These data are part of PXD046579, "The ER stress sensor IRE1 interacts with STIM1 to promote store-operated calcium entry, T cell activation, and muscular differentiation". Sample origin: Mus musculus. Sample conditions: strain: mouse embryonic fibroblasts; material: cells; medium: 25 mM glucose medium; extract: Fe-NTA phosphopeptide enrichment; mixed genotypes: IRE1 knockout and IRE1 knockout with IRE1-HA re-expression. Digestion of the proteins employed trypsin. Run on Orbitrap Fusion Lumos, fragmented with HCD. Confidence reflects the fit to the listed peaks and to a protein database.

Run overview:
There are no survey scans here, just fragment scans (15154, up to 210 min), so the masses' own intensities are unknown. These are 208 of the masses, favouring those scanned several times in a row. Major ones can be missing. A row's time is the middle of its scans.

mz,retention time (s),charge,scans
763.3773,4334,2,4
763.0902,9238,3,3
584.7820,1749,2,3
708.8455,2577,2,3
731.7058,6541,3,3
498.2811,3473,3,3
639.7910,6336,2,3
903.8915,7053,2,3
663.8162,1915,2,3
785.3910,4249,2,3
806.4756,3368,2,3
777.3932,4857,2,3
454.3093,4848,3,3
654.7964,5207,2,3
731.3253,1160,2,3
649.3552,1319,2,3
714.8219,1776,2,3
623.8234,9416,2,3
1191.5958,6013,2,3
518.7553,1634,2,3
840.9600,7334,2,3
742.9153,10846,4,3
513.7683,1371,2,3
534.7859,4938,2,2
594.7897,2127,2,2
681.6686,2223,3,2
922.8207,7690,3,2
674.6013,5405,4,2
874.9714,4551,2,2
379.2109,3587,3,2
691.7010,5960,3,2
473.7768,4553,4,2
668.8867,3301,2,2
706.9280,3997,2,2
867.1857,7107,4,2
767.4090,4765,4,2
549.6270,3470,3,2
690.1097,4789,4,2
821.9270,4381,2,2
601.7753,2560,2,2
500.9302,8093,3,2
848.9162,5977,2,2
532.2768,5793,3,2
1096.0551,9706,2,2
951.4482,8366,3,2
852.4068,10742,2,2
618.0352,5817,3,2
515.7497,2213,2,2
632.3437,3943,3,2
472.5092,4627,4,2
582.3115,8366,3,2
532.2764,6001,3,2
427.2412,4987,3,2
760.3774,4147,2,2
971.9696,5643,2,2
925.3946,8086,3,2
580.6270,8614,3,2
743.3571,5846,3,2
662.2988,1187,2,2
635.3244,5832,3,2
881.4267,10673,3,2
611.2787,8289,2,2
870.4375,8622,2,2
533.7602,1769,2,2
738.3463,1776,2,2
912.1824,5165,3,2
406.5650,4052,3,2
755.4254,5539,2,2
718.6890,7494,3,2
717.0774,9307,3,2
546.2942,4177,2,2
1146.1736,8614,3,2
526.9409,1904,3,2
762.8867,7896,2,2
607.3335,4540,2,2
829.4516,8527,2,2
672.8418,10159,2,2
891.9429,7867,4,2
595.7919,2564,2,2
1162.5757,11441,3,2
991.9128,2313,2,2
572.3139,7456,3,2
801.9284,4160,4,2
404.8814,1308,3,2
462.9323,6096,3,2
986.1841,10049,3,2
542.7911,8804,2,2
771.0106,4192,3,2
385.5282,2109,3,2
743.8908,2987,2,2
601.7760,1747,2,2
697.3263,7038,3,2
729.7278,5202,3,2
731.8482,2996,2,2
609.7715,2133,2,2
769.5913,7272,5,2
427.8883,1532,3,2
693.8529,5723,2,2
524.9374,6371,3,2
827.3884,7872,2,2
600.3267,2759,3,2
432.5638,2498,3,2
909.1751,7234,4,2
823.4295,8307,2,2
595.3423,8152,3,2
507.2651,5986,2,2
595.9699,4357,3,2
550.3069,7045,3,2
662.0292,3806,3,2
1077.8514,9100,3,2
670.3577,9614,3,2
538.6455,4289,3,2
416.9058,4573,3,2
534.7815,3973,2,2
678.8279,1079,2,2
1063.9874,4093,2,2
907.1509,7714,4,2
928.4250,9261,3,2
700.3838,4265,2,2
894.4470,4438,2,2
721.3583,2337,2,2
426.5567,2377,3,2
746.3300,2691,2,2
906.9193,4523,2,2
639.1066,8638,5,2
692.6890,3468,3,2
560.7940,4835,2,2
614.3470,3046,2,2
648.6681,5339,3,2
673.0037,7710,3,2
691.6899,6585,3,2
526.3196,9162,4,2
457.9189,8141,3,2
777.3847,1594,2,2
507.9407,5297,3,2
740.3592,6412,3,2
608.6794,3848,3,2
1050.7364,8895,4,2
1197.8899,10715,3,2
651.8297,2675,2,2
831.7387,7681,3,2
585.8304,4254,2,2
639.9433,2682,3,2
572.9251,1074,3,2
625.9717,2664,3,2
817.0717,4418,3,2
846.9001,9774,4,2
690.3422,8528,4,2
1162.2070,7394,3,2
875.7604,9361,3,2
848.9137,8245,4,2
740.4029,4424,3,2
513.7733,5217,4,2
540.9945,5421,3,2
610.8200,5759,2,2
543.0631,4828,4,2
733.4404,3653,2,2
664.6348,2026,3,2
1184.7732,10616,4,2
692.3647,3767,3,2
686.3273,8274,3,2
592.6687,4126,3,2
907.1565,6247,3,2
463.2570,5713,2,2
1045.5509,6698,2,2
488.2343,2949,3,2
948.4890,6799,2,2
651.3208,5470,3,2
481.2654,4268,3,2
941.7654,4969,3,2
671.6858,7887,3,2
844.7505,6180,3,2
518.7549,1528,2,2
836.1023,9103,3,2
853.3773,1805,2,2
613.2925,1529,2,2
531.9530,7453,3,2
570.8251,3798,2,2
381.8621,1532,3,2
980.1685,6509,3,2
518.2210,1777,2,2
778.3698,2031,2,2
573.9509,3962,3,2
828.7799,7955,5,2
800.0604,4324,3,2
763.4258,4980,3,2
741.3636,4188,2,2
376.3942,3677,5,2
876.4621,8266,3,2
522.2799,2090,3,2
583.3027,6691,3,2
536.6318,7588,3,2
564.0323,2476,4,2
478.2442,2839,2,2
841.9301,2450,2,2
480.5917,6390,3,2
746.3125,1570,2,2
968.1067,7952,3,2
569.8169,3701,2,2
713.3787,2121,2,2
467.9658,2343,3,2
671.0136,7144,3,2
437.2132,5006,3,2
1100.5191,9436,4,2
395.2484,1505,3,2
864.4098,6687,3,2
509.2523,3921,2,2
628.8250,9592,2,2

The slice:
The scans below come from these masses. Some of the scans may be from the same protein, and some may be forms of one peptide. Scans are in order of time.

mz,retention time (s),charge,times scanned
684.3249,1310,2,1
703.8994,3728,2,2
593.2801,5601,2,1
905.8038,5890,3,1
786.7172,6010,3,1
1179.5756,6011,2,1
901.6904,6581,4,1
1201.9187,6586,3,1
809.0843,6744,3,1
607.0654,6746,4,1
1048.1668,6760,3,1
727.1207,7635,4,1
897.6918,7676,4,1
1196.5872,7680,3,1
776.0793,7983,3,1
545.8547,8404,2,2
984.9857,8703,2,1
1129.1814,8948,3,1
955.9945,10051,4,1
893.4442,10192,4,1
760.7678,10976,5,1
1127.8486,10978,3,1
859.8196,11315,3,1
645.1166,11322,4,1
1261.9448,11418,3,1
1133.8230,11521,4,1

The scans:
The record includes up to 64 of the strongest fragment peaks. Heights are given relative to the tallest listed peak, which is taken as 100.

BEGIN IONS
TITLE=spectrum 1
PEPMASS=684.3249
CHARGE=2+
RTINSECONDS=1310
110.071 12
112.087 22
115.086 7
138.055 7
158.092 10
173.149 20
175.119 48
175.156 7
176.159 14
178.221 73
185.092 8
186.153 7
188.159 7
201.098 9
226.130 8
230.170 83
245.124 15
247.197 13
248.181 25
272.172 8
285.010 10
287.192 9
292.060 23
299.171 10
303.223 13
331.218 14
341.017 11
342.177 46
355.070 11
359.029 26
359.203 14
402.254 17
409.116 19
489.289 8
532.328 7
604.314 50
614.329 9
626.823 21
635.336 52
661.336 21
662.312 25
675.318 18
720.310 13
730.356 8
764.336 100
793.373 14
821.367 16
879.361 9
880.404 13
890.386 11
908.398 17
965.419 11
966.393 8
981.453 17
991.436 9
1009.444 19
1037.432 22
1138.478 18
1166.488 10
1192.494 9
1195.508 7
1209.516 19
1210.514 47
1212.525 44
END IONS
Likeliest peptide: (tmt)-TASDGC(cam)STPSR [99%]
Assignments:
imm. R-NH3 112.087
y(1)-NH3 158.092
y(1) 175.119
intact tag 230.170
y(2)-NH3 245.124
a(1) 303.223
b(1) 331.218
y(3)-NH3 342.177
y(3) 359.203
b(2) 402.254
b(3) 489.289
b(4) 604.314
b(5) 661.336
parent-H2O 2+ 675.318
y(7) 764.336
a(6) 793.373
b(6) 821.367
y(8) 879.361
a(7) 880.404
b(7)-H2O 890.386
b(7) 908.398
y(9) 966.393
a(8) 981.453
b(8)-H2O 991.436
b(8) 1009.444
y(10) 1037.432

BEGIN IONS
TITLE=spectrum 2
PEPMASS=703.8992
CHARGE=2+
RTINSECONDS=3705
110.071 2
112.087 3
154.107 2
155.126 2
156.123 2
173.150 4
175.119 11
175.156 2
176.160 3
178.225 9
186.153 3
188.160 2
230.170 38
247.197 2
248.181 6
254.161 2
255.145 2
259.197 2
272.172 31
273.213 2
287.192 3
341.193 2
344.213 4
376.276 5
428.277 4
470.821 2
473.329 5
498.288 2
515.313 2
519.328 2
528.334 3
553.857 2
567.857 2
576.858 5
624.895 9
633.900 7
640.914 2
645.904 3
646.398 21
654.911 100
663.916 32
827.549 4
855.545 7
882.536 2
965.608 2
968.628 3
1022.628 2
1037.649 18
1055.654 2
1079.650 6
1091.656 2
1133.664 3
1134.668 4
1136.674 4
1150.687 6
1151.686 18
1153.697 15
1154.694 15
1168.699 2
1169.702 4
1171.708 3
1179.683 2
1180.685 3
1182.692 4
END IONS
Likeliest peptide: (tmt)-GGPGK(tmt)LS(ph)PR [99%]
Assignments:
imm. R-NH3 112.087
y(1) 175.119
intact tag 230.170
y(2)-H2O 254.161
y(2)-NH3 255.145
a(1) 259.197
y(2) 272.172
b(1) 287.192
y(3)-H3PO4 341.193
b(2) 344.213
b(5) 2+ 428.277
b(4) 498.288
b(7)-H3PO4 2+ 519.328
b(8)-H3PO4 2+ 567.857
parent-H3PO4 2+ 654.911
a(5) 827.549
b(5) 855.545
y(7)-H3PO4 965.608
b(6) 968.628
y(8)-H3PO4 1022.628
b(7)-H3PO4 1037.649

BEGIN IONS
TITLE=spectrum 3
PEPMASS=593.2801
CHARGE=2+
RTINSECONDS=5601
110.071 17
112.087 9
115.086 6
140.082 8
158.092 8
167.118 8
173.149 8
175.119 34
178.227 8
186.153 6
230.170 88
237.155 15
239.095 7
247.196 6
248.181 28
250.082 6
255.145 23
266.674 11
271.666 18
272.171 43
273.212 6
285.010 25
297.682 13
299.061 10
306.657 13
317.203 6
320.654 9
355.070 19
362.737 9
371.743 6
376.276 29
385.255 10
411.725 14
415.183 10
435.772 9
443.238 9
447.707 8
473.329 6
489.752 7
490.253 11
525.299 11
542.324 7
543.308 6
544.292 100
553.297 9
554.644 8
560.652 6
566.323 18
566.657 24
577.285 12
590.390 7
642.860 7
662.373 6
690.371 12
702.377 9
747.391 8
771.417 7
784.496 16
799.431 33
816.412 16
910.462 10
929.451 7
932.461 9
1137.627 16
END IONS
Likeliest peptide: (tmt)-MESLGS(ph)PR [99%]
Assignments:
imm. R-NH3 112.087
y(1)-NH3 158.092
y(1) 175.119
intact tag 230.170
y(2)-NH3 255.145
y(2) 272.171
b(2) 490.253
parent-H3PO4 2+ 544.292
b(3) 577.285
a(4) 662.373
b(4) 690.371
b(5) 747.391
b(6)-H3PO4 816.412

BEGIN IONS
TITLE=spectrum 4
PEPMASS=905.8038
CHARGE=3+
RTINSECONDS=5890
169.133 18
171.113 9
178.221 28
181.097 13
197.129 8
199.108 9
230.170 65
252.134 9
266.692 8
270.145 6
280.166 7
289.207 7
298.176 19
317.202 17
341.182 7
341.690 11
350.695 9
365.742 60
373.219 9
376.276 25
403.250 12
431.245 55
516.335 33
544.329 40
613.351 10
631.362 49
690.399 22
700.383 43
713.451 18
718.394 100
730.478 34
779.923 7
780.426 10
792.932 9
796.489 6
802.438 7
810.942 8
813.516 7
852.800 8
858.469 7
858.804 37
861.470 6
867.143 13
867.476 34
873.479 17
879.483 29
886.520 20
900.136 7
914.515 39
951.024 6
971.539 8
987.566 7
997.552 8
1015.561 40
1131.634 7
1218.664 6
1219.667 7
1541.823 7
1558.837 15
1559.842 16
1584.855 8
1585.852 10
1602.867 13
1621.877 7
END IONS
Likeliest peptide: (tmt)-SNISSPVTPTAASSSSTT(ph)PTRK(tmt) [65%]; else (tmt)-SNISSPVTPTAAS(ph)SSSTTPTRK(tmt) [5%]; else (tmt)-SNISSPVTPTAASS(ph)SSTTPTRK(tmt) [5%]; else (tmt)-SNISSPVTPTAASSS(ph)STTPTRK(tmt) [5%]
These differ only in where the modification sits.
Assignments for the leading candidate:
int. PV-CO 169.133
int. TP-CO 171.113
int. TP-H2O 181.097
int. PV 197.129
int. TP 199.108
intact tag 230.170
int. PTA-H2O 252.134
y(2) 2+ 266.692
int. PTA 270.145
int. PVT-H2O 280.166
a(1) 289.207
int. PVT 298.176
b(1) 317.202
int. PTAA 341.182
y(4) 2+ 365.742
y(1) 376.276
a(2) 403.250
b(2) 431.245
a(3) 516.335
b(3) 544.329
b(4)-H2O 613.351
b(4) 631.362
a(5) 690.399
b(5)-H2O 700.383
y(4)-NH3 713.451
b(5) 718.394
y(4) 730.478
y(5)-H3PO4 813.516
a(7) 886.520
parent-NH3 3+ 900.136
b(7) 914.515
a(8) 987.566
b(8)-H2O 997.552
b(8) 1015.561
y(14)-H3PO4 1602.867

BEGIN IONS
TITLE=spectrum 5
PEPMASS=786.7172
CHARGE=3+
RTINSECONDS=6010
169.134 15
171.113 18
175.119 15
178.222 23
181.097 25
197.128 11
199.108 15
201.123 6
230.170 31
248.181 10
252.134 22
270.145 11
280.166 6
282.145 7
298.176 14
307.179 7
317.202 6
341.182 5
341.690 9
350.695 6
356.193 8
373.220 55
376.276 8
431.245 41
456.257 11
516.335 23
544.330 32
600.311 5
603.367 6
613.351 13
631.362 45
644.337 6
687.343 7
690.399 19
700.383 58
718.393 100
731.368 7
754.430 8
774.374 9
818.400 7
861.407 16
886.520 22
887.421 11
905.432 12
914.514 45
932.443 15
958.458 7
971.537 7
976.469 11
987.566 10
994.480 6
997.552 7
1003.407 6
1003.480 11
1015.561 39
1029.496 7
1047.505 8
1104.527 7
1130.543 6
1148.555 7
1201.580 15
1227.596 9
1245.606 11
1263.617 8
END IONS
Likeliest peptide: (tmt)-SNISSPVTPTAASSSSTT(ph)PTR [90%]
Assignments:
int. PV-CO 169.134
int. TP-CO 171.113
y(1) 175.119
int. TP-H2O 181.097
int. PV 197.128
int. TP 199.108
int. IS 201.123
intact tag 230.170
int. PTA-H2O 252.134
int. PTA 270.145
int. PVT-H2O 280.166
int. PVT 298.176
b(1) 317.202
int. PTAA 341.182
y(3)-NH3 356.193
y(3) 373.220
b(2) 431.245
y(4)-H3PO4 456.257
a(3) 516.335
b(3) 544.330
a(4) 603.367
b(4)-H2O 613.351
b(4) 631.362
y(6)-H3PO4 644.337
a(5) 690.399
b(5)-H2O 700.383
b(5) 718.393
y(7)-H3PO4 731.368
y(8)-H3PO4 818.400
a(7) 886.520
y(9)-H3PO4 905.432
b(7) 914.514
y(10)-H3PO4 976.469
a(8) 987.566
b(8)-H2O 997.552
y(9) 1003.407
b(8) 1015.561
y(11)-H3PO4 1047.505
y(12)-H3PO4 1148.555
y(13)-H3PO4 1245.606

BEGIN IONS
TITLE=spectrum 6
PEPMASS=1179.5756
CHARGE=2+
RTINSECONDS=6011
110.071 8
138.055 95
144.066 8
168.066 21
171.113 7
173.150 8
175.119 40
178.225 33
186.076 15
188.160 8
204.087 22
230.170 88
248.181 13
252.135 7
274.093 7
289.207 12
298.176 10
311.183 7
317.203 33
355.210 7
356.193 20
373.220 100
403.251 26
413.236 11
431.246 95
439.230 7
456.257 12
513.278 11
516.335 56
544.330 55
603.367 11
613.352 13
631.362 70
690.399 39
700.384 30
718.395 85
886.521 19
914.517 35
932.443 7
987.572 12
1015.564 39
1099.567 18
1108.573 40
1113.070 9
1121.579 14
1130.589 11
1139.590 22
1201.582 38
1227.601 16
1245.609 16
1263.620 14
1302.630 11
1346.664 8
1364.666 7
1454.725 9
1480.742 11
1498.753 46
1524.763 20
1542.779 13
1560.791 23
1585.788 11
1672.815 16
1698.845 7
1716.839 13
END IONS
Same neutral mass as scan 5, in a different charge state and at about the same time. Recurring here: that scan's b(2), b(3), b(4), b(5), b(7), b(8), y(1) and y(3).
Likeliest peptide: (tmt)-SNISSPVTPTAASSSSTT(ph)PTR [75%]; else (tmt)-SNISSPVTPTAAS(ph)SSSTTPTR [5%]
These differ only in where the modification sits.
Assignments for the leading candidate:
y(1) 175.119
intact tag 230.170
a(1) 289.207
int. PVT 298.176
b(1) 317.203
y(3)-H2O 355.210
y(3)-NH3 356.193
y(3) 373.220
a(2) 403.251
b(2)-H2O 413.236
b(2) 431.246
y(4)-H3PO4 456.257
a(3) 516.335
b(3) 544.330
a(4) 603.367
b(4)-H2O 613.352
b(4) 631.362
a(5) 690.399
b(5)-H2O 700.384
b(5) 718.395
a(7) 886.521
b(7) 914.517
a(8) 987.572
b(8) 1015.564
parent-H3PO4 2+ 1130.589
y(13)-H3PO4 1245.609
y(14)-H3PO4 1346.664
y(16)-H3PO4 1542.779
y(18)-H3PO4 1716.839

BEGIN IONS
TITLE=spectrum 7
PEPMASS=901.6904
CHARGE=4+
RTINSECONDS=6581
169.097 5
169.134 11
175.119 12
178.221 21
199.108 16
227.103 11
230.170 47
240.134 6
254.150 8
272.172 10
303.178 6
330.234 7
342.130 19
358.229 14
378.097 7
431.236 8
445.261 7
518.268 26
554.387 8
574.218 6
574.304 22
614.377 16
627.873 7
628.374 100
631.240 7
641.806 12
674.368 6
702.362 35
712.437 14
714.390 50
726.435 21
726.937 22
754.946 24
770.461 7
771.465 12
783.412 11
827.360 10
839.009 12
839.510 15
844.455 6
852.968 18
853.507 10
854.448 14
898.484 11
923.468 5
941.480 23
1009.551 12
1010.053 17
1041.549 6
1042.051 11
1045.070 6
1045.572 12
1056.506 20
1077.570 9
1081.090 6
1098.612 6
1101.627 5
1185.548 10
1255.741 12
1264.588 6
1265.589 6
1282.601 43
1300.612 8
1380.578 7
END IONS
Likeliest peptide: (tmt)-QSEQPVK(tmt)PVGPVM(ox)DDAAPEDSAS(ph)PVSQQR [99%]
Assignments:
int. AP 169.097
y(1) 175.119
int. PE-CO 199.108
int. PE 227.103
intact tag 230.170
int. AAP 240.134
int. PVG 254.150
y(2) 303.178
a(1) 330.234
int. PED 342.130
b(1) 358.229
int. M(ox)DD 378.097
y(3) 431.236
b(2) 445.261
y(4) 518.268
int. PVK(tmt) 554.387
int. PVM(ox)DD 574.218
b(3) 574.304
b(7) 2+ 628.374
y(12)-H3PO4 2+ 641.806
a(4) 674.368
b(4) 702.362
y(6) 714.390
b(9) 2+ 726.435
b(9) 2+ isotope 726.937
b(10) 2+ 754.946
y(7)-H3PO4 783.412
y(8)-H3PO4 854.448
b(6) 898.484
y(9)-H3PO4 941.480
b(15) 2+ 1041.549
b(15) 2+ isotope 1042.051
y(10)-H3PO4 1056.506
y(11)-H3PO4 1185.548
b(7) 1255.741
y(12)-H3PO4 1282.601
y(12) 1380.578

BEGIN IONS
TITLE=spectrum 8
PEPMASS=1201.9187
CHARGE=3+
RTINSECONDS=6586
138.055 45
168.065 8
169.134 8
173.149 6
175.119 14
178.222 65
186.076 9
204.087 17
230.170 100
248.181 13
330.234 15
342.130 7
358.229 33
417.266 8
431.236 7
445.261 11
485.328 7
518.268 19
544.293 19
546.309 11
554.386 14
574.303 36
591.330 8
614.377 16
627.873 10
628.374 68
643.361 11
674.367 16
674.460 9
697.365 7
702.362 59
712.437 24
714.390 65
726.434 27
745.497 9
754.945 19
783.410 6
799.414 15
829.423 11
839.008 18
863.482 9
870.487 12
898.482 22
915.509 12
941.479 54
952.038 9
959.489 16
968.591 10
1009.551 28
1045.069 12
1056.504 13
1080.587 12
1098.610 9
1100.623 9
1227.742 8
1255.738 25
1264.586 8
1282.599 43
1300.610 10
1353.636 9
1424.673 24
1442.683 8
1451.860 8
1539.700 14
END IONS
The same neutral mass as scan 7, at another charge and at about the same time. Recurring here: that scan's b(7), b(7) 2+, b(9) 2+, b(10) 2+, y(1), y(3), y(4) and y(6).
Likeliest peptide: (tmt)-QSEQPVK(tmt)PVGPVM(ox)DDAAPEDSAS(ph)PVSQQR [98%]
Assignments:
y(1) 175.119
intact tag 230.170
a(1) 330.234
int. PED 342.130
b(1) 358.229
a(2) 417.266
y(3) 431.236
b(2) 445.261
y(4) 518.268
a(3) 546.309
int. PVK(tmt) 554.386
b(3) 574.303
b(7) 2+ 628.374
a(4) 674.367
y(6)-NH3 697.365
b(4) 702.362
y(6) 714.390
b(9) 2+ 726.434
b(10) 2+ 754.945
y(7)-H3PO4 783.410
b(5) 799.414
a(6) 870.487
b(6) 898.482
y(9)-H3PO4 941.479
y(10)-H3PO4 1056.504
a(7) 1227.742
b(7) 1255.738
y(12)-H3PO4 1282.599
y(23) 2+ 1353.636
y(14)-H3PO4 1424.673
y(25)-H2O 2+ 1442.683
b(9) 1451.860
y(15)-H3PO4 1539.700

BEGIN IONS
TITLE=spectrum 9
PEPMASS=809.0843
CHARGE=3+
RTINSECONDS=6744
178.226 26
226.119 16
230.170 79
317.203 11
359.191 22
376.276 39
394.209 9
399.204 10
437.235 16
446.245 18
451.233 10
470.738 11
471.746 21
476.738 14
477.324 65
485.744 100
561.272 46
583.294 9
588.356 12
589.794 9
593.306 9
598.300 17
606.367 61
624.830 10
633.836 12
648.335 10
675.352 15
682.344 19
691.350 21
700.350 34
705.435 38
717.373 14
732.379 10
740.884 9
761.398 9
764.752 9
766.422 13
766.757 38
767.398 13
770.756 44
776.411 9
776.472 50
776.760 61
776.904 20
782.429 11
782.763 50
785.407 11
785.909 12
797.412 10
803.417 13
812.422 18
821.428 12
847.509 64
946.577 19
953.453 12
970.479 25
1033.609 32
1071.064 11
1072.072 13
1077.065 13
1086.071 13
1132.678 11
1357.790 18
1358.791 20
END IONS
Likeliest peptide: (tmt)-SEDRPSS(ph)PQVSVAAVETK(tmt) [95%]
Assignments:
int. PQ 226.119
intact tag 230.170
b(1) 317.203
b(4) 2+ 359.191
y(1) 376.276
b(5)-NH3 2+ 399.204
b(2) 446.245
b(6) 2+ 451.233
y(2) 477.324
b(7)-H3PO4 2+ 485.744
b(3) 561.272
y(3)-H2O 588.356
b(9)-H3PO4 2+ 598.300
y(3) 606.367
b(11)-H3PO4 2+ 691.350
b(4)-NH3 700.350
y(4) 705.435
b(4) 717.373
b(12)-H3PO4 2+ 740.884
y(5) 776.472
y(6) 847.509
y(7) 946.577
b(7)-H3PO4 970.479
y(8) 1033.609
y(9) 1132.678
y(11) 1357.790
y(11) isotope 1358.791

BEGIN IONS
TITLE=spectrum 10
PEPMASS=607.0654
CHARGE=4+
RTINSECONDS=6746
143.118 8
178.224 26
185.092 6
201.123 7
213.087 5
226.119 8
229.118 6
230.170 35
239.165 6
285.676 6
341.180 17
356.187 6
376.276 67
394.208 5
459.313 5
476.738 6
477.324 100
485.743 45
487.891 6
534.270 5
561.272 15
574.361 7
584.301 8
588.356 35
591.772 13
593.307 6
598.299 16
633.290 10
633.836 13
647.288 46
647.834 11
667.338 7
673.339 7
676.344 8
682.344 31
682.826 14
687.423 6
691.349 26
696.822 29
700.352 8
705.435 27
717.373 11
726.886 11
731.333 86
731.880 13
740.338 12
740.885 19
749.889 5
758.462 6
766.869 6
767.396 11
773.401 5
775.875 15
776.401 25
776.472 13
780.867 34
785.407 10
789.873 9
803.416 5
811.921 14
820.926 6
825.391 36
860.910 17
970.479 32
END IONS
Same neutral mass as scan 9, at another charge and at about the same time. The peaks in common include scan 9's b(3), b(4), y(1), y(2), y(4) and y(5).
Likeliest peptide: (tmt)-SEDRPSS(ph)PQVSVAAVETK(tmt) [80%]; else (tmt)-SEDRPS(ph)SPQVSVAAVETK(tmt) [20%]
These differ only in where the modification sits.
Assignments for the leading candidate:
int. PS 185.092
int. VE-CO 201.123
int. PQ 226.119
int. VE 229.118
intact tag 230.170
y(2) 2+ 239.165
y(1) 376.276
y(2)-H2O 459.313
y(2) 477.324
b(7)-H3PO4 2+ 485.743
b(8)-H3PO4 2+ 534.270
b(3) 561.272
y(3)-H2O 588.356
b(9)-H3PO4 2+ 598.299
b(9) 2+ 647.288
b(10)-H3PO4 2+ 647.834
y(4)-H2O 687.423
b(11)-H3PO4 2+ 691.349
b(10) 2+ 696.822
b(4)-NH3 700.352
y(4) 705.435
b(4) 717.373
b(11)-H2O 2+ 731.333
b(11) 2+ 740.338
b(12)-H3PO4 2+ 740.885
y(5)-H2O 758.462
b(13)-H3PO4 2+ 776.401
y(5) 776.472
b(12)-H2O 2+ 780.867
b(12) 2+ 789.873
b(14)-H3PO4 2+ 811.921
b(13) 2+ 825.391
b(14) 2+ 860.910
b(7)-H3PO4 970.479

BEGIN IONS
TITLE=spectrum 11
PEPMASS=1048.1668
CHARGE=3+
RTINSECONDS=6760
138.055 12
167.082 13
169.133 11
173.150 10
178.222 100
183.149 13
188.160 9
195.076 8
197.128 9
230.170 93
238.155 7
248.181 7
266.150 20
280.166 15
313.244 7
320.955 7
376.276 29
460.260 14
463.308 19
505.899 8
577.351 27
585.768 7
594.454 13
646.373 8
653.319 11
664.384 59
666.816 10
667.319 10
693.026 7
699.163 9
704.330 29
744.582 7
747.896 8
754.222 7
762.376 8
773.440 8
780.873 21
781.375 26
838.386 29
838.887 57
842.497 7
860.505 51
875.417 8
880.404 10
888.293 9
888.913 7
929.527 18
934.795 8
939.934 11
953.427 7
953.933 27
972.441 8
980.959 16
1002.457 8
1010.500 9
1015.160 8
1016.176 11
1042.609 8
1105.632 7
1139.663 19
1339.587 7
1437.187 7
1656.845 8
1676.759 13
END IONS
Likeliest peptide: (tmt)-TEEDRENTQIDDTEPLS(ph)PVSNSK(tmt) [99%]
Assignments:
intact tag 230.170
y(1) 376.276
b(2) 460.260
y(2) 463.308
y(3) 577.351
y(4)-H2O 646.373
y(4) 664.384
b(9) 2+ 666.816
b(9) 2+ isotope 667.319
b(4) 704.330
b(11) 2+ 780.873
b(11) 2+ isotope 781.375
b(12) 2+ 838.386
b(12) 2+ isotope 838.887
y(6)-H2O 842.497
y(6) 860.505
b(13)-NH3 2+ 880.404
b(13) 2+ 888.913
y(7)-H3PO4 929.527
b(14) 2+ 953.427
b(6)-NH3 972.441
y(8)-H3PO4 1042.609
y(9)-H3PO4 1139.663

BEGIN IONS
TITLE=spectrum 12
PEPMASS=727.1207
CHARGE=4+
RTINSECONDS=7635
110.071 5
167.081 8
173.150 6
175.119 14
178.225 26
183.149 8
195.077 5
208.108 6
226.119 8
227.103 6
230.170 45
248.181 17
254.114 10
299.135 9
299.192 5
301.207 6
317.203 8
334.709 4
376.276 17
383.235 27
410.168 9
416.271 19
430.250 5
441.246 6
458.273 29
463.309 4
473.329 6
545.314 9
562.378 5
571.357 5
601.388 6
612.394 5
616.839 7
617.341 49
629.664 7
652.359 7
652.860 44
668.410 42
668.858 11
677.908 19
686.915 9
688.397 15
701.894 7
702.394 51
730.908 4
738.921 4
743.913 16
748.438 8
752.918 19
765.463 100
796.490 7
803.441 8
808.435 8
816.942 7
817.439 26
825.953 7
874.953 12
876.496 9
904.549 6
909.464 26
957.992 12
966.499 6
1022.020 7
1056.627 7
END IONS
Likeliest peptide: (tmt)-AETTEK(tmt)DAVTEDS(ph)PQPPLPSVR [98%]
Assignments:
y(1) 175.119
int. PQ 226.119
intact tag 230.170
b(1) 301.207
y(6) 2+ 334.709
y(7) 2+ 383.235
b(2) 430.250
y(4)-NH3 441.246
y(4) 458.273
y(5) 571.357
b(7) 2+ 617.341
b(8) 2+ 652.860
y(6) 668.410
b(9) 2+ 702.394
b(10)-H2O 2+ 743.913
y(7)-NH3 748.438
b(10) 2+ 752.918
y(7) 765.463
b(11)-H2O 2+ 808.435
b(11) 2+ 817.439
b(12) 2+ 874.953
y(8)-NH3 876.496
b(13)-H3PO4 2+ 909.464
b(14)-H3PO4 2+ 957.992
b(15)-H3PO4 2+ 1022.020

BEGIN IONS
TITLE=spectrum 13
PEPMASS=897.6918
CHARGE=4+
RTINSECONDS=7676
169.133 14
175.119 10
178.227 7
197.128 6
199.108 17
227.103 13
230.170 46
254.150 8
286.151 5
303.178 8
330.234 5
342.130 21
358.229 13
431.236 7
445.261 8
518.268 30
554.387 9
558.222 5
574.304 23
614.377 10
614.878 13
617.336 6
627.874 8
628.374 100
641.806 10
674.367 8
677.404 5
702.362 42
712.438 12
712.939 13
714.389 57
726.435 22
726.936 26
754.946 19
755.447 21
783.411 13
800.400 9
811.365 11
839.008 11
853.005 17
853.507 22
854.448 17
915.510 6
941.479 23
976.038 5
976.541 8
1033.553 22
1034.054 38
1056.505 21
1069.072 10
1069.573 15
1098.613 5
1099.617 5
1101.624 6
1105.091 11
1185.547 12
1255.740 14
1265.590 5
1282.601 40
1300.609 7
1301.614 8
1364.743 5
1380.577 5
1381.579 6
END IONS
Against scan 7, this peptide measures about 15.99 Da lighter. Recurring here: that scan's b(9) 2+, b(10) 2+, y(1), y(2), y(3), y(4), y(6) and y(12). Moved by the same mass, divided by the ion's charge: that scan's b(15) 2+ to 1033.553.
Likeliest peptide: (tmt)-QSEQPVK(tmt)PVGPVMDDAAPEDSAS(ph)PVSQQR [99%]
Assignments:
int. PV-CO 169.133
y(1) 175.119
int. PV 197.128
int. PE-CO 199.108
int. PE 227.103
intact tag 230.170
int. PVG 254.150
y(2)-NH3 286.151
y(2) 303.178
a(1) 330.234
int. PED 342.130
b(1) 358.229
y(3) 431.236
b(2) 445.261
y(4) 518.268
int. PVK(tmt) 554.387
int. PVMDD 558.222
b(3) 574.304
y(5) 617.336
b(7) 2+ 628.374
y(12)-H3PO4 2+ 641.806
a(4) 674.367
b(4) 702.362
y(6) 714.389
b(9) 2+ 726.435
b(9) 2+ isotope 726.936
b(10) 2+ 754.946
b(10) 2+ isotope 755.447
y(7)-H3PO4 783.411
b(12) 2+ 853.005
b(12) 2+ isotope 853.507
y(8)-H3PO4 854.448
y(9)-H3PO4 941.479
b(14) 2+ 976.038
b(14) 2+ isotope 976.541
b(15) 2+ 1033.553
b(15) 2+ isotope 1034.054
y(10)-H3PO4 1056.505
b(16) 2+ 1069.072
b(16) 2+ isotope 1069.573
y(11)-H3PO4 1185.547
b(7) 1255.740
y(12)-H3PO4 1282.601
y(12) 1380.577
y(12) isotope 1381.579

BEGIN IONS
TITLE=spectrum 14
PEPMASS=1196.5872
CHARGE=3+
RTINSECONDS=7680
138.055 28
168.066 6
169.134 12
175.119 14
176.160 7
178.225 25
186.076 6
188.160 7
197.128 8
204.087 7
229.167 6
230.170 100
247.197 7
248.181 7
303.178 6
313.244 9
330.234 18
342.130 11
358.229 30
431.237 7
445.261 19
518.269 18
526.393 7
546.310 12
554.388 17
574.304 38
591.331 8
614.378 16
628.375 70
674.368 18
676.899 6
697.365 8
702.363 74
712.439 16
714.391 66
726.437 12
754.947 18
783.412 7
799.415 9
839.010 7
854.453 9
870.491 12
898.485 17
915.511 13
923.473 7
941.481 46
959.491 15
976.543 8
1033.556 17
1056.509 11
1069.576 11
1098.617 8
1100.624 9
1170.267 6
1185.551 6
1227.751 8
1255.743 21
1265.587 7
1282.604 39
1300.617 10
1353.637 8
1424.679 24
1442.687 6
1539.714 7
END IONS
The same neutral mass as scan 13, in a different charge state and at about the same time. The peaks in common include that scan's b(9) 2+, b(10) 2+, b(15) 2+, y(1), y(2), y(3), y(4) and y(6).
Likeliest peptide: (tmt)-QSEQPVK(tmt)PVGPVMDDAAPEDSAS(ph)PVSQQR [99%]
Assignments:
int. PV-CO 169.134
y(1) 175.119
int. PV 197.128
intact tag 230.170
y(2) 303.178
a(1) 330.234
int. PED 342.130
b(1) 358.229
y(3) 431.237
b(2) 445.261
y(4) 518.269
a(3) 546.310
int. PVK(tmt) 554.388
b(3) 574.304
b(7) 2+ 628.375
a(4) 674.368
b(8) 2+ 676.899
y(6)-NH3 697.365
b(4) 702.363
y(6) 714.391
b(9) 2+ 726.437
b(10) 2+ 754.947
y(7)-H3PO4 783.412
b(5) 799.415
y(8)-H3PO4 854.453
a(6) 870.491
b(6) 898.485
y(9)-H3PO4 941.481
b(15) 2+ 1033.556
y(10)-H3PO4 1056.509
y(11)-H3PO4 1185.551
a(7) 1227.751
b(7) 1255.743
y(12)-H3PO4 1282.604
y(13)-H3PO4 1353.637
y(14)-H3PO4 1424.679
y(15)-H3PO4 1539.714

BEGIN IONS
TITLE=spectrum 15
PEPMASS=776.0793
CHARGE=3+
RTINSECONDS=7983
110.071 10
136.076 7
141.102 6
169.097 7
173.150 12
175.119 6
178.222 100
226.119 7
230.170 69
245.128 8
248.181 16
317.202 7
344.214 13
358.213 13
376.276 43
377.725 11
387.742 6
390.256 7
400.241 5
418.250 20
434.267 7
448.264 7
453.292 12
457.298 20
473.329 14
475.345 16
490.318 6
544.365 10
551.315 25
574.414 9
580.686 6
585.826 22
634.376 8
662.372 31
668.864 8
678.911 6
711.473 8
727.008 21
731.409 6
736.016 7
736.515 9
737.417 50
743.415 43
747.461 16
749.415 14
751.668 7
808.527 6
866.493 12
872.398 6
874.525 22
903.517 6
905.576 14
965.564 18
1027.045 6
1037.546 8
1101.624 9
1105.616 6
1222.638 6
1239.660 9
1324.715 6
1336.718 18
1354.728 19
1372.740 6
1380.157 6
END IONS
Likeliest peptide: (tmt)-STPFIVPSS(ph)PTEQGGRK(tmt) [98%]
Assignments:
intact tag 230.170
b(1) 317.202
int. PFI 358.213
y(1) 376.276
y(5) 2+ 387.742
a(2) 390.256
b(2)-H2O 400.241
b(2) 418.250
y(8) 2+ 551.315
y(9)-H3PO4 2+ 585.826
a(4) 634.376
b(4) 662.372
parent-H3PO4 3+ 743.415
b(6) 874.525
y(6) 903.517
y(8) 1101.624
y(11)-H3PO4 1354.728

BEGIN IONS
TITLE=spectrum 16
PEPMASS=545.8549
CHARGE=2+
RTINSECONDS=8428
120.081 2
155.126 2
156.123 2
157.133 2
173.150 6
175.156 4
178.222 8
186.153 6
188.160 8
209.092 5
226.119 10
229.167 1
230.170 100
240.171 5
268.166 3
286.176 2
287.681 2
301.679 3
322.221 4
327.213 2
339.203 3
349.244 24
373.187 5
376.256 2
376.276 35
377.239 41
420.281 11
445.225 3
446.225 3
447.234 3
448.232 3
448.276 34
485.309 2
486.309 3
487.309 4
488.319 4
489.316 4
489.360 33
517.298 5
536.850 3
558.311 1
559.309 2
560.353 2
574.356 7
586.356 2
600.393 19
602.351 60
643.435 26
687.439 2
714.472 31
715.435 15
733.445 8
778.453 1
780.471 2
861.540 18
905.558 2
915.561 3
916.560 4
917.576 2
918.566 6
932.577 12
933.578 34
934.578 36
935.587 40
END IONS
Likeliest peptide: no peptide assigned

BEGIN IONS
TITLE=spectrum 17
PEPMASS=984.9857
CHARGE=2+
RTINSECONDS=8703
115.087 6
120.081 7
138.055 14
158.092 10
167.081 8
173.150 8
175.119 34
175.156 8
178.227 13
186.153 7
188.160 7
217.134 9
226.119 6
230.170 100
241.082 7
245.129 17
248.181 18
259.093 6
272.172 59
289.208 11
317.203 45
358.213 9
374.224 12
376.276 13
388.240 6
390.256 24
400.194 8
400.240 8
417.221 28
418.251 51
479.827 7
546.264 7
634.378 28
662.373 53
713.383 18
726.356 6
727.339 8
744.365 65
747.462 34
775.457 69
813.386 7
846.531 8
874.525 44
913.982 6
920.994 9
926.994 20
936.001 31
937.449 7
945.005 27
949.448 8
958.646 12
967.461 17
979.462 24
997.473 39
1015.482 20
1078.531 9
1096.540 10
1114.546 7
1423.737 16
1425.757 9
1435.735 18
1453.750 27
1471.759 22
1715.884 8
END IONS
Compared with scan 15, the neutral mass is about 357.26 Da lighter. Shared peaks include that scan's b(1), b(2), b(4) and b(6). Shifted by that mass: that scan's y(6) to 546.264 (y(5) here), y(8) to 744.365 (y(7) here).
Likeliest peptide: (tmt)-STPFIVPSS(ph)PTEQGGR [95%]
Assignments:
imm. F 120.081
y(1)-NH3 158.092
y(1) 175.119
int. PF-CO 217.134
intact tag 230.170
int. PF 245.129
a(1) 289.208
b(1) 317.203
int. PFI 358.213
a(2) 390.256
y(4)-NH3 400.194
b(2)-H2O 400.240
y(4) 417.221
b(2) 418.251
y(5) 546.264
a(4) 634.378
b(4) 662.373
y(7)-H2O 726.356
y(7)-NH3 727.339
y(7) 744.365
a(5) 747.462
b(5) 775.457
y(8)-H3PO4 813.386
a(6) 846.531
b(6) 874.525
parent-H3PO4 2+ 936.001
y(10)-H3PO4 997.473
y(11)-H3PO4 1096.540
y(14)-H3PO4 1453.750

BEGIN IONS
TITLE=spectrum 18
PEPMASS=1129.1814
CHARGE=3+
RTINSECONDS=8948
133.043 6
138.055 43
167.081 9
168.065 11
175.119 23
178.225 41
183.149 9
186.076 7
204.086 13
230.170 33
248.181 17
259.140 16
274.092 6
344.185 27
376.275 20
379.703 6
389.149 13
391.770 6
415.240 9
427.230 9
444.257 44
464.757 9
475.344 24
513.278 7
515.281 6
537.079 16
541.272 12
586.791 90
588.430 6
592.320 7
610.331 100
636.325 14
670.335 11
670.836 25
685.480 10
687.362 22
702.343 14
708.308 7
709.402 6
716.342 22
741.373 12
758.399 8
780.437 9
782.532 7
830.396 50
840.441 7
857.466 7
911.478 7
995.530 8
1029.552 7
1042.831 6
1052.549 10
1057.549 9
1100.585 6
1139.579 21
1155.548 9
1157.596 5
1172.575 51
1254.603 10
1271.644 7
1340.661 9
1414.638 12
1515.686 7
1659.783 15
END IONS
Likeliest peptide: (tmt)-GREDAVAEDVC(cam)IDLTC(cam)DSGSQAVPS(ph)PATR [99%]
Assignments:
imm. C(cam) 133.043
y(1) 175.119
intact tag 230.170
y(2)-NH3 259.140
b(4) 2+ 344.185
b(5) 2+ 379.703
int. C(cam)ID 389.149
y(4)-NH3 427.230
y(4) 444.257
b(7) 2+ 464.757
y(5)-H3PO4 513.278
b(9) 2+ 586.791
y(6)-H3PO4 610.331
b(10) 2+ 636.325
b(4)-NH3 670.335
b(4) 687.362
y(6) 708.308
y(7)-H3PO4 709.402
b(11) 2+ 716.342
b(5)-NH3 741.373
b(5) 758.399
y(8)-H3PO4 780.437
b(13) 2+ 830.396
b(6)-NH3 840.441
b(6) 857.466
b(7)-NH3 911.478
y(10)-H3PO4 995.530
a(8) 1029.552
y(11)-H3PO4 1052.549
b(8) 1057.549
y(12)-H3PO4 1139.579
b(9)-NH3 1155.548
b(9) 1172.575
b(10) 1271.644
b(11)-NH3 1414.638
y(15)-H3PO4 1515.686
b(13) 1659.783

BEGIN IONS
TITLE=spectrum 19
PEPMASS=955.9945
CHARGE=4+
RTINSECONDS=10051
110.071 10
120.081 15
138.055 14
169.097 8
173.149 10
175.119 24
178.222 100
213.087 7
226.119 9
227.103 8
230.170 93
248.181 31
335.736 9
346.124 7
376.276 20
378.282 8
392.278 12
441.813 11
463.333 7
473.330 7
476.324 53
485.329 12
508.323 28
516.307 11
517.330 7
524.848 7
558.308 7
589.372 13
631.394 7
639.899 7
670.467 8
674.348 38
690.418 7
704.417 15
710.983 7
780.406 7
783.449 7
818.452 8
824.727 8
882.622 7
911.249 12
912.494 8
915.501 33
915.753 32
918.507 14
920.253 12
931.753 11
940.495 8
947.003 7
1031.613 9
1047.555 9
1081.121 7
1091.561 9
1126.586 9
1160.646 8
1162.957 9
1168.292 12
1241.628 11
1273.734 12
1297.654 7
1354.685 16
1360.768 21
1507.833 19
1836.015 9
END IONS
Likeliest peptide: (tmt)-M(ox)K(tmt)LVS(ph)PETEASEESLQFSLEK(tmt)PTTAER [99%]
Assignments:
imm. F 120.081
y(1) 175.119
intact tag 230.170
int. SEE 346.124
b(5)-H3PO4 2+ 508.323
y(7) 2+ 516.307
b(2)-CH4SO 670.467
y(6) 674.348
y(12) 2+ 818.452
b(4)-CH4SO 882.622
y(14) 2+ 918.507
y(7) 1031.613
y(16) 2+ 1047.555
y(18) 2+ 1126.586
y(8) 1160.646
y(20) 2+ 1241.628
y(9) 1273.734
y(21)-NH3 2+ 1297.654
y(22) 2+ 1354.685
y(10) 1360.768
y(11) 1507.833
y(14) 1836.015

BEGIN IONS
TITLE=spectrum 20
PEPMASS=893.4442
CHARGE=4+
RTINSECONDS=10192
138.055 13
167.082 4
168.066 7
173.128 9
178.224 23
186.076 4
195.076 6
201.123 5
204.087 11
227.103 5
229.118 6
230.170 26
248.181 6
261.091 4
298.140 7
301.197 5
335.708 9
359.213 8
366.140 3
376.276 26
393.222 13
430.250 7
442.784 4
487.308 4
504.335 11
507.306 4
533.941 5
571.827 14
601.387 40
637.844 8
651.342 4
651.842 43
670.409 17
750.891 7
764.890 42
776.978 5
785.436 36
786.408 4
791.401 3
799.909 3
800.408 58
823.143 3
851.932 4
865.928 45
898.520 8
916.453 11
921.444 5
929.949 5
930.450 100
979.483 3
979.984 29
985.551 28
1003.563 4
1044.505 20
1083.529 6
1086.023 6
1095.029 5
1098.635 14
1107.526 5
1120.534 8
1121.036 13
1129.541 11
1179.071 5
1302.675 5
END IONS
Likeliest peptide: (tmt)-EAPK(tmt)EEC(cam)PEAMEVETSVISIDS(ph)PQK(tmt) [99%]
Assignments:
int. IS-CO 173.128
int. IS 201.123
int. PE 227.103
int. EV 229.118
intact tag 230.170
int. ME 261.091
int. PEA 298.140
y(3) 2+ 301.197
y(4)-H3PO4 2+ 335.708
b(1) 359.213
y(1) 376.276
y(5)-H3PO4 2+ 393.222
b(2) 430.250
b(4) 2+ 442.784
y(2)-NH3 487.308
y(2) 504.335
b(5) 2+ 507.306
b(6) 2+ 571.827
y(3) 601.387
b(7) 2+ 651.842
y(4)-H3PO4 670.409
b(9) 2+ 764.890
y(5)-H3PO4 785.436
b(10)-H2O 2+ 791.401
b(10) 2+ 800.408
b(11) 2+ 865.928
y(6)-H3PO4 898.520
b(12)-H2O 2+ 921.444
b(12) 2+ 930.450
b(13) 2+ 979.984
y(7)-H3PO4 985.551
b(14) 2+ 1044.505
y(7) 1083.529
b(15)-H2O 2+ 1086.023
b(15) 2+ 1095.029
y(8)-H3PO4 1098.635
b(16)-H2O 2+ 1129.541
b(17)-H2O 2+ 1179.071
b(7) 1302.675

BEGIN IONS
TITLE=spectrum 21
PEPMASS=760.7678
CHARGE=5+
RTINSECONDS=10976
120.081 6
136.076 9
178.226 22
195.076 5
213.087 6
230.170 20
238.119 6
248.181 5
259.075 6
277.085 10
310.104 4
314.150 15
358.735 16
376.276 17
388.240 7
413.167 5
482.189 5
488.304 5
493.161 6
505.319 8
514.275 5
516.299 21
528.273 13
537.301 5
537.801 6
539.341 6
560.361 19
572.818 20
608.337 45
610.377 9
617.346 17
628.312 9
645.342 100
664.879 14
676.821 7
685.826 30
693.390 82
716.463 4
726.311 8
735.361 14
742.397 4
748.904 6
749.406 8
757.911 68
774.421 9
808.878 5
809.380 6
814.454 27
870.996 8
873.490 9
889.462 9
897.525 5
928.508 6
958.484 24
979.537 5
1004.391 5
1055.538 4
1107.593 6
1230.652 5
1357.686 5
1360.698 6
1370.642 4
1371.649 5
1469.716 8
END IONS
Likeliest peptide: (tmt)-ASQEPFS(ph)PAEDVM(ox)ETDLLEGLAANQDRPSK(tmt) [99%]
Assignments:
imm. F 120.081
intact tag 230.170
int. M(ox)E-H2O 259.075
int. M(ox)E 277.085
y(4) 2+ 358.735
y(1) 376.276
b(2) 388.240
int. PAED 413.167
a(3) 488.304
int. M(ox)ETD 493.161
b(3) 516.299
y(7) 2+ 537.301
y(7) 2+ isotope 537.801
y(3) 560.361
y(8) 2+ 572.818
y(9) 2+ 608.337
a(4) 617.346
b(4)-NH3 628.312
b(4) 645.342
y(10) 2+ 664.879
y(11) 2+ 693.390
y(4) 716.463
b(5) 742.397
y(12)-H2O 2+ 748.904
y(12)-H2O 2+ isotope 749.406
y(12) 2+ 757.911
y(13) 2+ 814.454
y(14) 2+ 870.996
b(6) 889.462
y(15) 2+ 928.508
b(7)-H3PO4 958.484
b(8)-H3PO4 1055.538
b(11)-H3PO4 1370.642
b(11)-H3PO4 isotope 1371.649
b(12)-H3PO4 1469.716

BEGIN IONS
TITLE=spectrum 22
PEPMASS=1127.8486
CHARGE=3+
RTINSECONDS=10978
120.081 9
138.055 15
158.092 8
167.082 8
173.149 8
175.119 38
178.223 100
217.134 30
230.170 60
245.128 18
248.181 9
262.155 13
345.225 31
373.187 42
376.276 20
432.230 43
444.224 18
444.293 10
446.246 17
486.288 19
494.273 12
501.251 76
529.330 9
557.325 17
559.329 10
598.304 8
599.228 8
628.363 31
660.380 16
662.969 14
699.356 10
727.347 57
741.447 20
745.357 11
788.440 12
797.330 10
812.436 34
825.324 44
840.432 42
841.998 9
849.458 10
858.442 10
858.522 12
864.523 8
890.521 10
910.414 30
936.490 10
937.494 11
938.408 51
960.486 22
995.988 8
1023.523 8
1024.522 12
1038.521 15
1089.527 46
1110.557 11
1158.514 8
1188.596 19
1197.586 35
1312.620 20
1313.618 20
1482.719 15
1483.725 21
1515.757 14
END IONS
Likeliest peptide: (tmt)-SDS(ph)PEIPFQAATGSSDGLDSSSSGNSFVGLR [98%]
Assignments:
imm. F 120.081
y(1)-NH3 158.092
y(1) 175.119
int. PF-CO 217.134
intact tag 230.170
int. PF 245.128
y(3) 345.225
int. PFQ 373.187
b(2) 432.230
int. PFQA 444.224
y(4) 444.293
b(3)-H3PO4 501.251
b(4)-H3PO4 598.304
b(3) 599.228
y(6)-H2O 660.380
b(5)-H3PO4 727.347
a(5) 797.330
b(5) 825.324
b(6)-H3PO4 840.432
y(8) 849.458
a(6) 910.414
y(9) 936.490
y(9) isotope 937.494
b(6) 938.408
y(10) 1023.523
y(11) 1110.557
y(12) 1197.586
y(13) 1312.620
y(13) isotope 1313.618
y(15) 1482.719
y(15) isotope 1483.725

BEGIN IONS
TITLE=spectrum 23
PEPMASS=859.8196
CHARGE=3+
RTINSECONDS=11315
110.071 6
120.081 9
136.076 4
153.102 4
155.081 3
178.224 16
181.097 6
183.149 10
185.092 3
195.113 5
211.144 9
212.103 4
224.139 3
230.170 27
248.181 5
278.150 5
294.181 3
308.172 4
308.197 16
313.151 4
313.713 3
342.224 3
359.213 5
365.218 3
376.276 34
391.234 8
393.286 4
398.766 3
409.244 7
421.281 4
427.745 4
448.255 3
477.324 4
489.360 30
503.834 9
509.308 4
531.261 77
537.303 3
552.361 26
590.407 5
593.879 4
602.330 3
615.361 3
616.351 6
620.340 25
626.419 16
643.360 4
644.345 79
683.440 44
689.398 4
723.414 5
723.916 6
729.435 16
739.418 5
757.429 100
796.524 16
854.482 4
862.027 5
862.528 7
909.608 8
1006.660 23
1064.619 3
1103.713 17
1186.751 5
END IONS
Likeliest peptide: (tmt)-EGDIIPPLTGAT(ph)PPLIGHLK(tmt) [98%]
Assignments:
imm. H 110.071
int. IP-CO 183.149
int. PP 195.113
int. IP 211.144
intact tag 230.170
int. IGH 308.172
int. IPP 308.197
y(3) 2+ 313.713
y(4) 2+ 342.224
b(1) 359.213
y(1) 376.276
y(5) 2+ 398.766
int. PPLT 409.244
int. IIPP 421.281
y(2) 489.360
y(7) 2+ 503.834
b(3) 531.261
int. PPLTGA 537.303
y(8) 2+ 552.361
y(9)-H3PO4 2+ 593.879
int. PPLIGH 615.361
a(4) 616.351
y(3) 626.419
b(4) 644.345
y(4) 683.440
a(5) 729.435
b(5)-H2O 739.418
b(5) 757.429
y(5) 796.524
b(6) 854.482
y(15)-H3PO4 2+ 862.027
y(15)-H3PO4 2+ isotope 862.528
y(6) 909.608
y(7) 1006.660
b(8) 1064.619
y(8) 1103.713
y(9)-H3PO4 1186.751

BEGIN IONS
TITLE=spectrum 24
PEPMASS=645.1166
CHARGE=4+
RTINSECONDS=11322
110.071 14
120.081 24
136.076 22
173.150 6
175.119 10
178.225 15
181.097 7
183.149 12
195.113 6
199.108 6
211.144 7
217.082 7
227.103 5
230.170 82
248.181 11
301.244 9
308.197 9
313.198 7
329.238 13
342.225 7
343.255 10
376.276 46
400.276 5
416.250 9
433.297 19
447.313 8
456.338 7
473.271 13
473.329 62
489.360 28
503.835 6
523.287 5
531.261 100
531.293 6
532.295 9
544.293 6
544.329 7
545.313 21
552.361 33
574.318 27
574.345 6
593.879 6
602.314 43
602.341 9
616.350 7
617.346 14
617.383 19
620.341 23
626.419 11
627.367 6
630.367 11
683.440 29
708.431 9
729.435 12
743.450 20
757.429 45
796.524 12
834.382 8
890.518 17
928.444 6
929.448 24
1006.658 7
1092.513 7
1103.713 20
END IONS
Same neutral mass as scan 23, at another charge and at about the same time. Recurring here: scan 23's y(3), y(4), y(4) 2+, y(5), y(7), y(7) 2+, y(8) and y(8) 2+.
Likeliest peptide: (tmt)-EGDIIPPLTGAT(ph)PPLIGHLK(tmt) [95%]
Assignments:
imm. H 110.071
intact tag 230.170
int. IPP 308.197
y(4) 2+ 342.225
y(1) 376.276
y(2) 489.360
y(7) 2+ 503.835
b(3) 531.261
y(8) 2+ 552.361
y(9)-H3PO4 2+ 593.879
y(3) 626.419
y(4) 683.440
y(12)-H3PO4 2+ 708.431
a(5) 729.435
b(5) 757.429
y(5) 796.524
y(7) 1006.658
y(8) 1103.713

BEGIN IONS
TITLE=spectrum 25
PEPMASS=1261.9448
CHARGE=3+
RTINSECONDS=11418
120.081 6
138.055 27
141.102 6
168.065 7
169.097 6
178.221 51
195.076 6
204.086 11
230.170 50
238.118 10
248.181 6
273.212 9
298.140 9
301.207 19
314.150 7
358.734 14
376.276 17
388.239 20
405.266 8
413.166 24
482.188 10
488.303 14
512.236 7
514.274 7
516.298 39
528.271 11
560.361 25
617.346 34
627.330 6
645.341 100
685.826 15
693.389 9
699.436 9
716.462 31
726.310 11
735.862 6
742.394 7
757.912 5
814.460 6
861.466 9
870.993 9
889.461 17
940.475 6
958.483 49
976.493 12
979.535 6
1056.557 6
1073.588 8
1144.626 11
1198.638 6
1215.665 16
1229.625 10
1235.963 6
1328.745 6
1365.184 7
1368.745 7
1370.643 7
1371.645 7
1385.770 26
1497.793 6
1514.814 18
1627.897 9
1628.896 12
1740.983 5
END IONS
Compared with scan 21, this peptide measures about 15.99 Da lighter. The peaks in common include that scan's y(1), y(3), y(4), y(4) 2+, y(11) 2+, y(12) 2+, y(13) 2+ and y(14) 2+.
Likeliest peptide: (tmt)-ASQEPFS(ph)PAEDVMETDLLEGLAANQDRPSK(tmt) [99%]
Assignments:
imm. F 120.081
int. PA-CO 141.102
int. PA 169.097
intact tag 230.170
a(1) 273.212
int. PAE 298.140
b(1) 301.207
y(4) 2+ 358.734
y(1) 376.276
b(2) 388.239
int. PAED 413.166
a(3) 488.303
int. PAEDV 512.236
b(3) 516.298
y(3) 560.361
a(4) 617.346
b(4)-H2O 627.330
b(4) 645.341
y(11) 2+ 693.389
y(4)-NH3 699.436
y(4) 716.462
b(5) 742.394
y(12) 2+ 757.912
y(13) 2+ 814.460
a(6) 861.466
y(14) 2+ 870.993
b(6) 889.461
b(7)-H3PO4 958.483
y(7)-NH3 1056.557
y(7) 1073.588
y(8) 1144.626
y(9)-NH3 1198.638
y(9) 1215.665
y(10) 1328.745
y(11)-NH3 1368.745
b(11)-H3PO4 1370.643
b(11)-H3PO4 isotope 1371.645
y(11) 1385.770
y(12)-NH3 1497.793
y(12) 1514.814
y(13) 1627.897
y(13) isotope 1628.896
y(14) 1740.983

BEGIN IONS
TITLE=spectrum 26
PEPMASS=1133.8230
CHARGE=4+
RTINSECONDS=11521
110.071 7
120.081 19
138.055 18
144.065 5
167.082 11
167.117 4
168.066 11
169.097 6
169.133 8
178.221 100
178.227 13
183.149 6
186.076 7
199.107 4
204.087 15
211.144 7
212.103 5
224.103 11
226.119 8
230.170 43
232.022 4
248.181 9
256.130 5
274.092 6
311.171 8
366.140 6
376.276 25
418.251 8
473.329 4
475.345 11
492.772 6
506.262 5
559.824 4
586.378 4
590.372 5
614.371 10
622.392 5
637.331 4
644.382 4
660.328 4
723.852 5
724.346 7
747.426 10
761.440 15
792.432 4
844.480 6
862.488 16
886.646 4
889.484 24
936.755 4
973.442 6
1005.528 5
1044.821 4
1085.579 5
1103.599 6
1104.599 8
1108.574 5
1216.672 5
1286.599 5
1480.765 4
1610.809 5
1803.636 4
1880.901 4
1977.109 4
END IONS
Likeliest peptide: (tmt)-STPVFTPGSLPIPSQPEFSHDIFIPS(ph)PSLEEPSDDVK(tmt) [60%]; else (tmt)-STPVFTPGSLPIPSQPEFSHDIFIPSPS(ph)LEEPSDDVK(tmt) [20%]; else (tmt)-STPVFTPGSLPIPSQPEFS(ph)HDIFIPSPSLEEPSDDVK(tmt) [5%]; else (tmt)-STPVFTPGSLPIPS(ph)QPEFSHDIFIPSPSLEEPSDDVK(tmt) [5%]
These differ only in where the modification sits.
Assignments for the leading candidate:
imm. H 110.071
imm. F 120.081
intact tag 230.170
int. TPG 256.130
y(1) 376.276
b(2) 418.251
y(2) 475.345
a(4) 586.378
y(3) 590.372
b(4) 614.371
b(5) 761.440
y(5) 792.432
b(6)-H2O 844.480
b(6) 862.488
y(6) 889.484
b(9)-H2O 1085.579
b(9) 1103.599
b(9) isotope 1104.599
b(10) 1216.672
y(13)-H3PO4 1610.809

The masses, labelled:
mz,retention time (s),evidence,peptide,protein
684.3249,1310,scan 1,(tmt)-TASDGC(cam)STPSR,Tp53bp1
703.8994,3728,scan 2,(tmt)-GGPGK(tmt)LS(ph)PR,Tp53bp1
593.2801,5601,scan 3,(tmt)-MESLGS(ph)PR,Tp53bp1
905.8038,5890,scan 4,(tmt)-SNISSPVTPTAASSSSTT(ph)PTRK(tmt) (site uncertain),Tp53bp1
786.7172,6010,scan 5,(tmt)-SNISSPVTPTAASSSSTT(ph)PTR,Tp53bp1
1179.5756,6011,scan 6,(tmt)-SNISSPVTPTAASSSSTT(ph)PTR (uncertain),"Tp53bp1, if the peptide is right"
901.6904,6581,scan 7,(tmt)-QSEQPVK(tmt)PVGPVM(ox)DDAAPEDSAS(ph)PVSQQR,Tp53bp1
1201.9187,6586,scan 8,(tmt)-QSEQPVK(tmt)PVGPVM(ox)DDAAPEDSAS(ph)PVSQQR,Tp53bp1
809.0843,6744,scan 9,(tmt)-SEDRPSS(ph)PQVSVAAVETK(tmt),Tp53bp1
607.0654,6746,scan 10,(tmt)-SEDRPSS(ph)PQVSVAAVETK(tmt) (site uncertain),Tp53bp1
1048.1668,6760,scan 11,(tmt)-TEEDRENTQIDDTEPLS(ph)PVSNSK(tmt),Tp53bp1
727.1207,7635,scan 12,(tmt)-AETTEK(tmt)DAVTEDS(ph)PQPPLPSVR,Tp53bp1
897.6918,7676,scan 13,(tmt)-QSEQPVK(tmt)PVGPVMDDAAPEDSAS(ph)PVSQQR,Tp53bp1
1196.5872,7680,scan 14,(tmt)-QSEQPVK(tmt)PVGPVMDDAAPEDSAS(ph)PVSQQR,Tp53bp1
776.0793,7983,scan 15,(tmt)-STPFIVPSS(ph)PTEQGGRK(tmt),Tp53bp1
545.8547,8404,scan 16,unlabelled,-
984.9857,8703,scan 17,(tmt)-STPFIVPSS(ph)PTEQGGR,Tp53bp1
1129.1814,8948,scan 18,(tmt)-GREDAVAEDVC(cam)IDLTC(cam)DSGSQAVPS(ph)PATR,Tp53bp1
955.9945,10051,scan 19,(tmt)-M(ox)K(tmt)LVS(ph)PETEASEESLQFSLEK(tmt)PTTAER,Tp53bp1
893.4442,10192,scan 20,(tmt)-EAPK(tmt)EEC(cam)PEAMEVETSVISIDS(ph)PQK(tmt),Tp53bp1
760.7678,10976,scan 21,(tmt)-ASQEPFS(ph)PAEDVM(ox)ETDLLEGLAANQDRPSK(tmt),Tp53bp1
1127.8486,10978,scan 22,(tmt)-SDS(ph)PEIPFQAATGSSDGLDSSSSGNSFVGLR,Tp53bp1
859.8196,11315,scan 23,(tmt)-EGDIIPPLTGAT(ph)PPLIGHLK(tmt),Tp53bp1
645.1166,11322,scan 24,(tmt)-EGDIIPPLTGAT(ph)PPLIGHLK(tmt),Tp53bp1
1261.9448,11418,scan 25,(tmt)-ASQEPFS(ph)PAEDVMETDLLEGLAANQDRPSK(tmt),Tp53bp1
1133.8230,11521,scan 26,(tmt)-STPVFTPGSLPIPSQPEFSHDIFIPS(ph)PSLEEPSDDVK(tmt) (site uncertain),Tp53bp1

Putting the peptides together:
- Scans 1, 2, 3, 4, 5, 7, 8, 9, 10, 11, 12, 13, 14, 15, 17, 18, 19, 20, 21, 22, 23, 24, 25 and 26: 18 peptides of TP53-binding protein 1 (Tp53bp1, P70399). These scans cover residues 262-279, 316-326, 374-390, 439-475, 528-558, 598-626, 698-722, 810-831, 901-920, 979-1005, 1074-1102, 1109-1138, 1353-1361, 1457-1487 and 1628-1649 of its 1969 residues. Scan 6 may belong here too.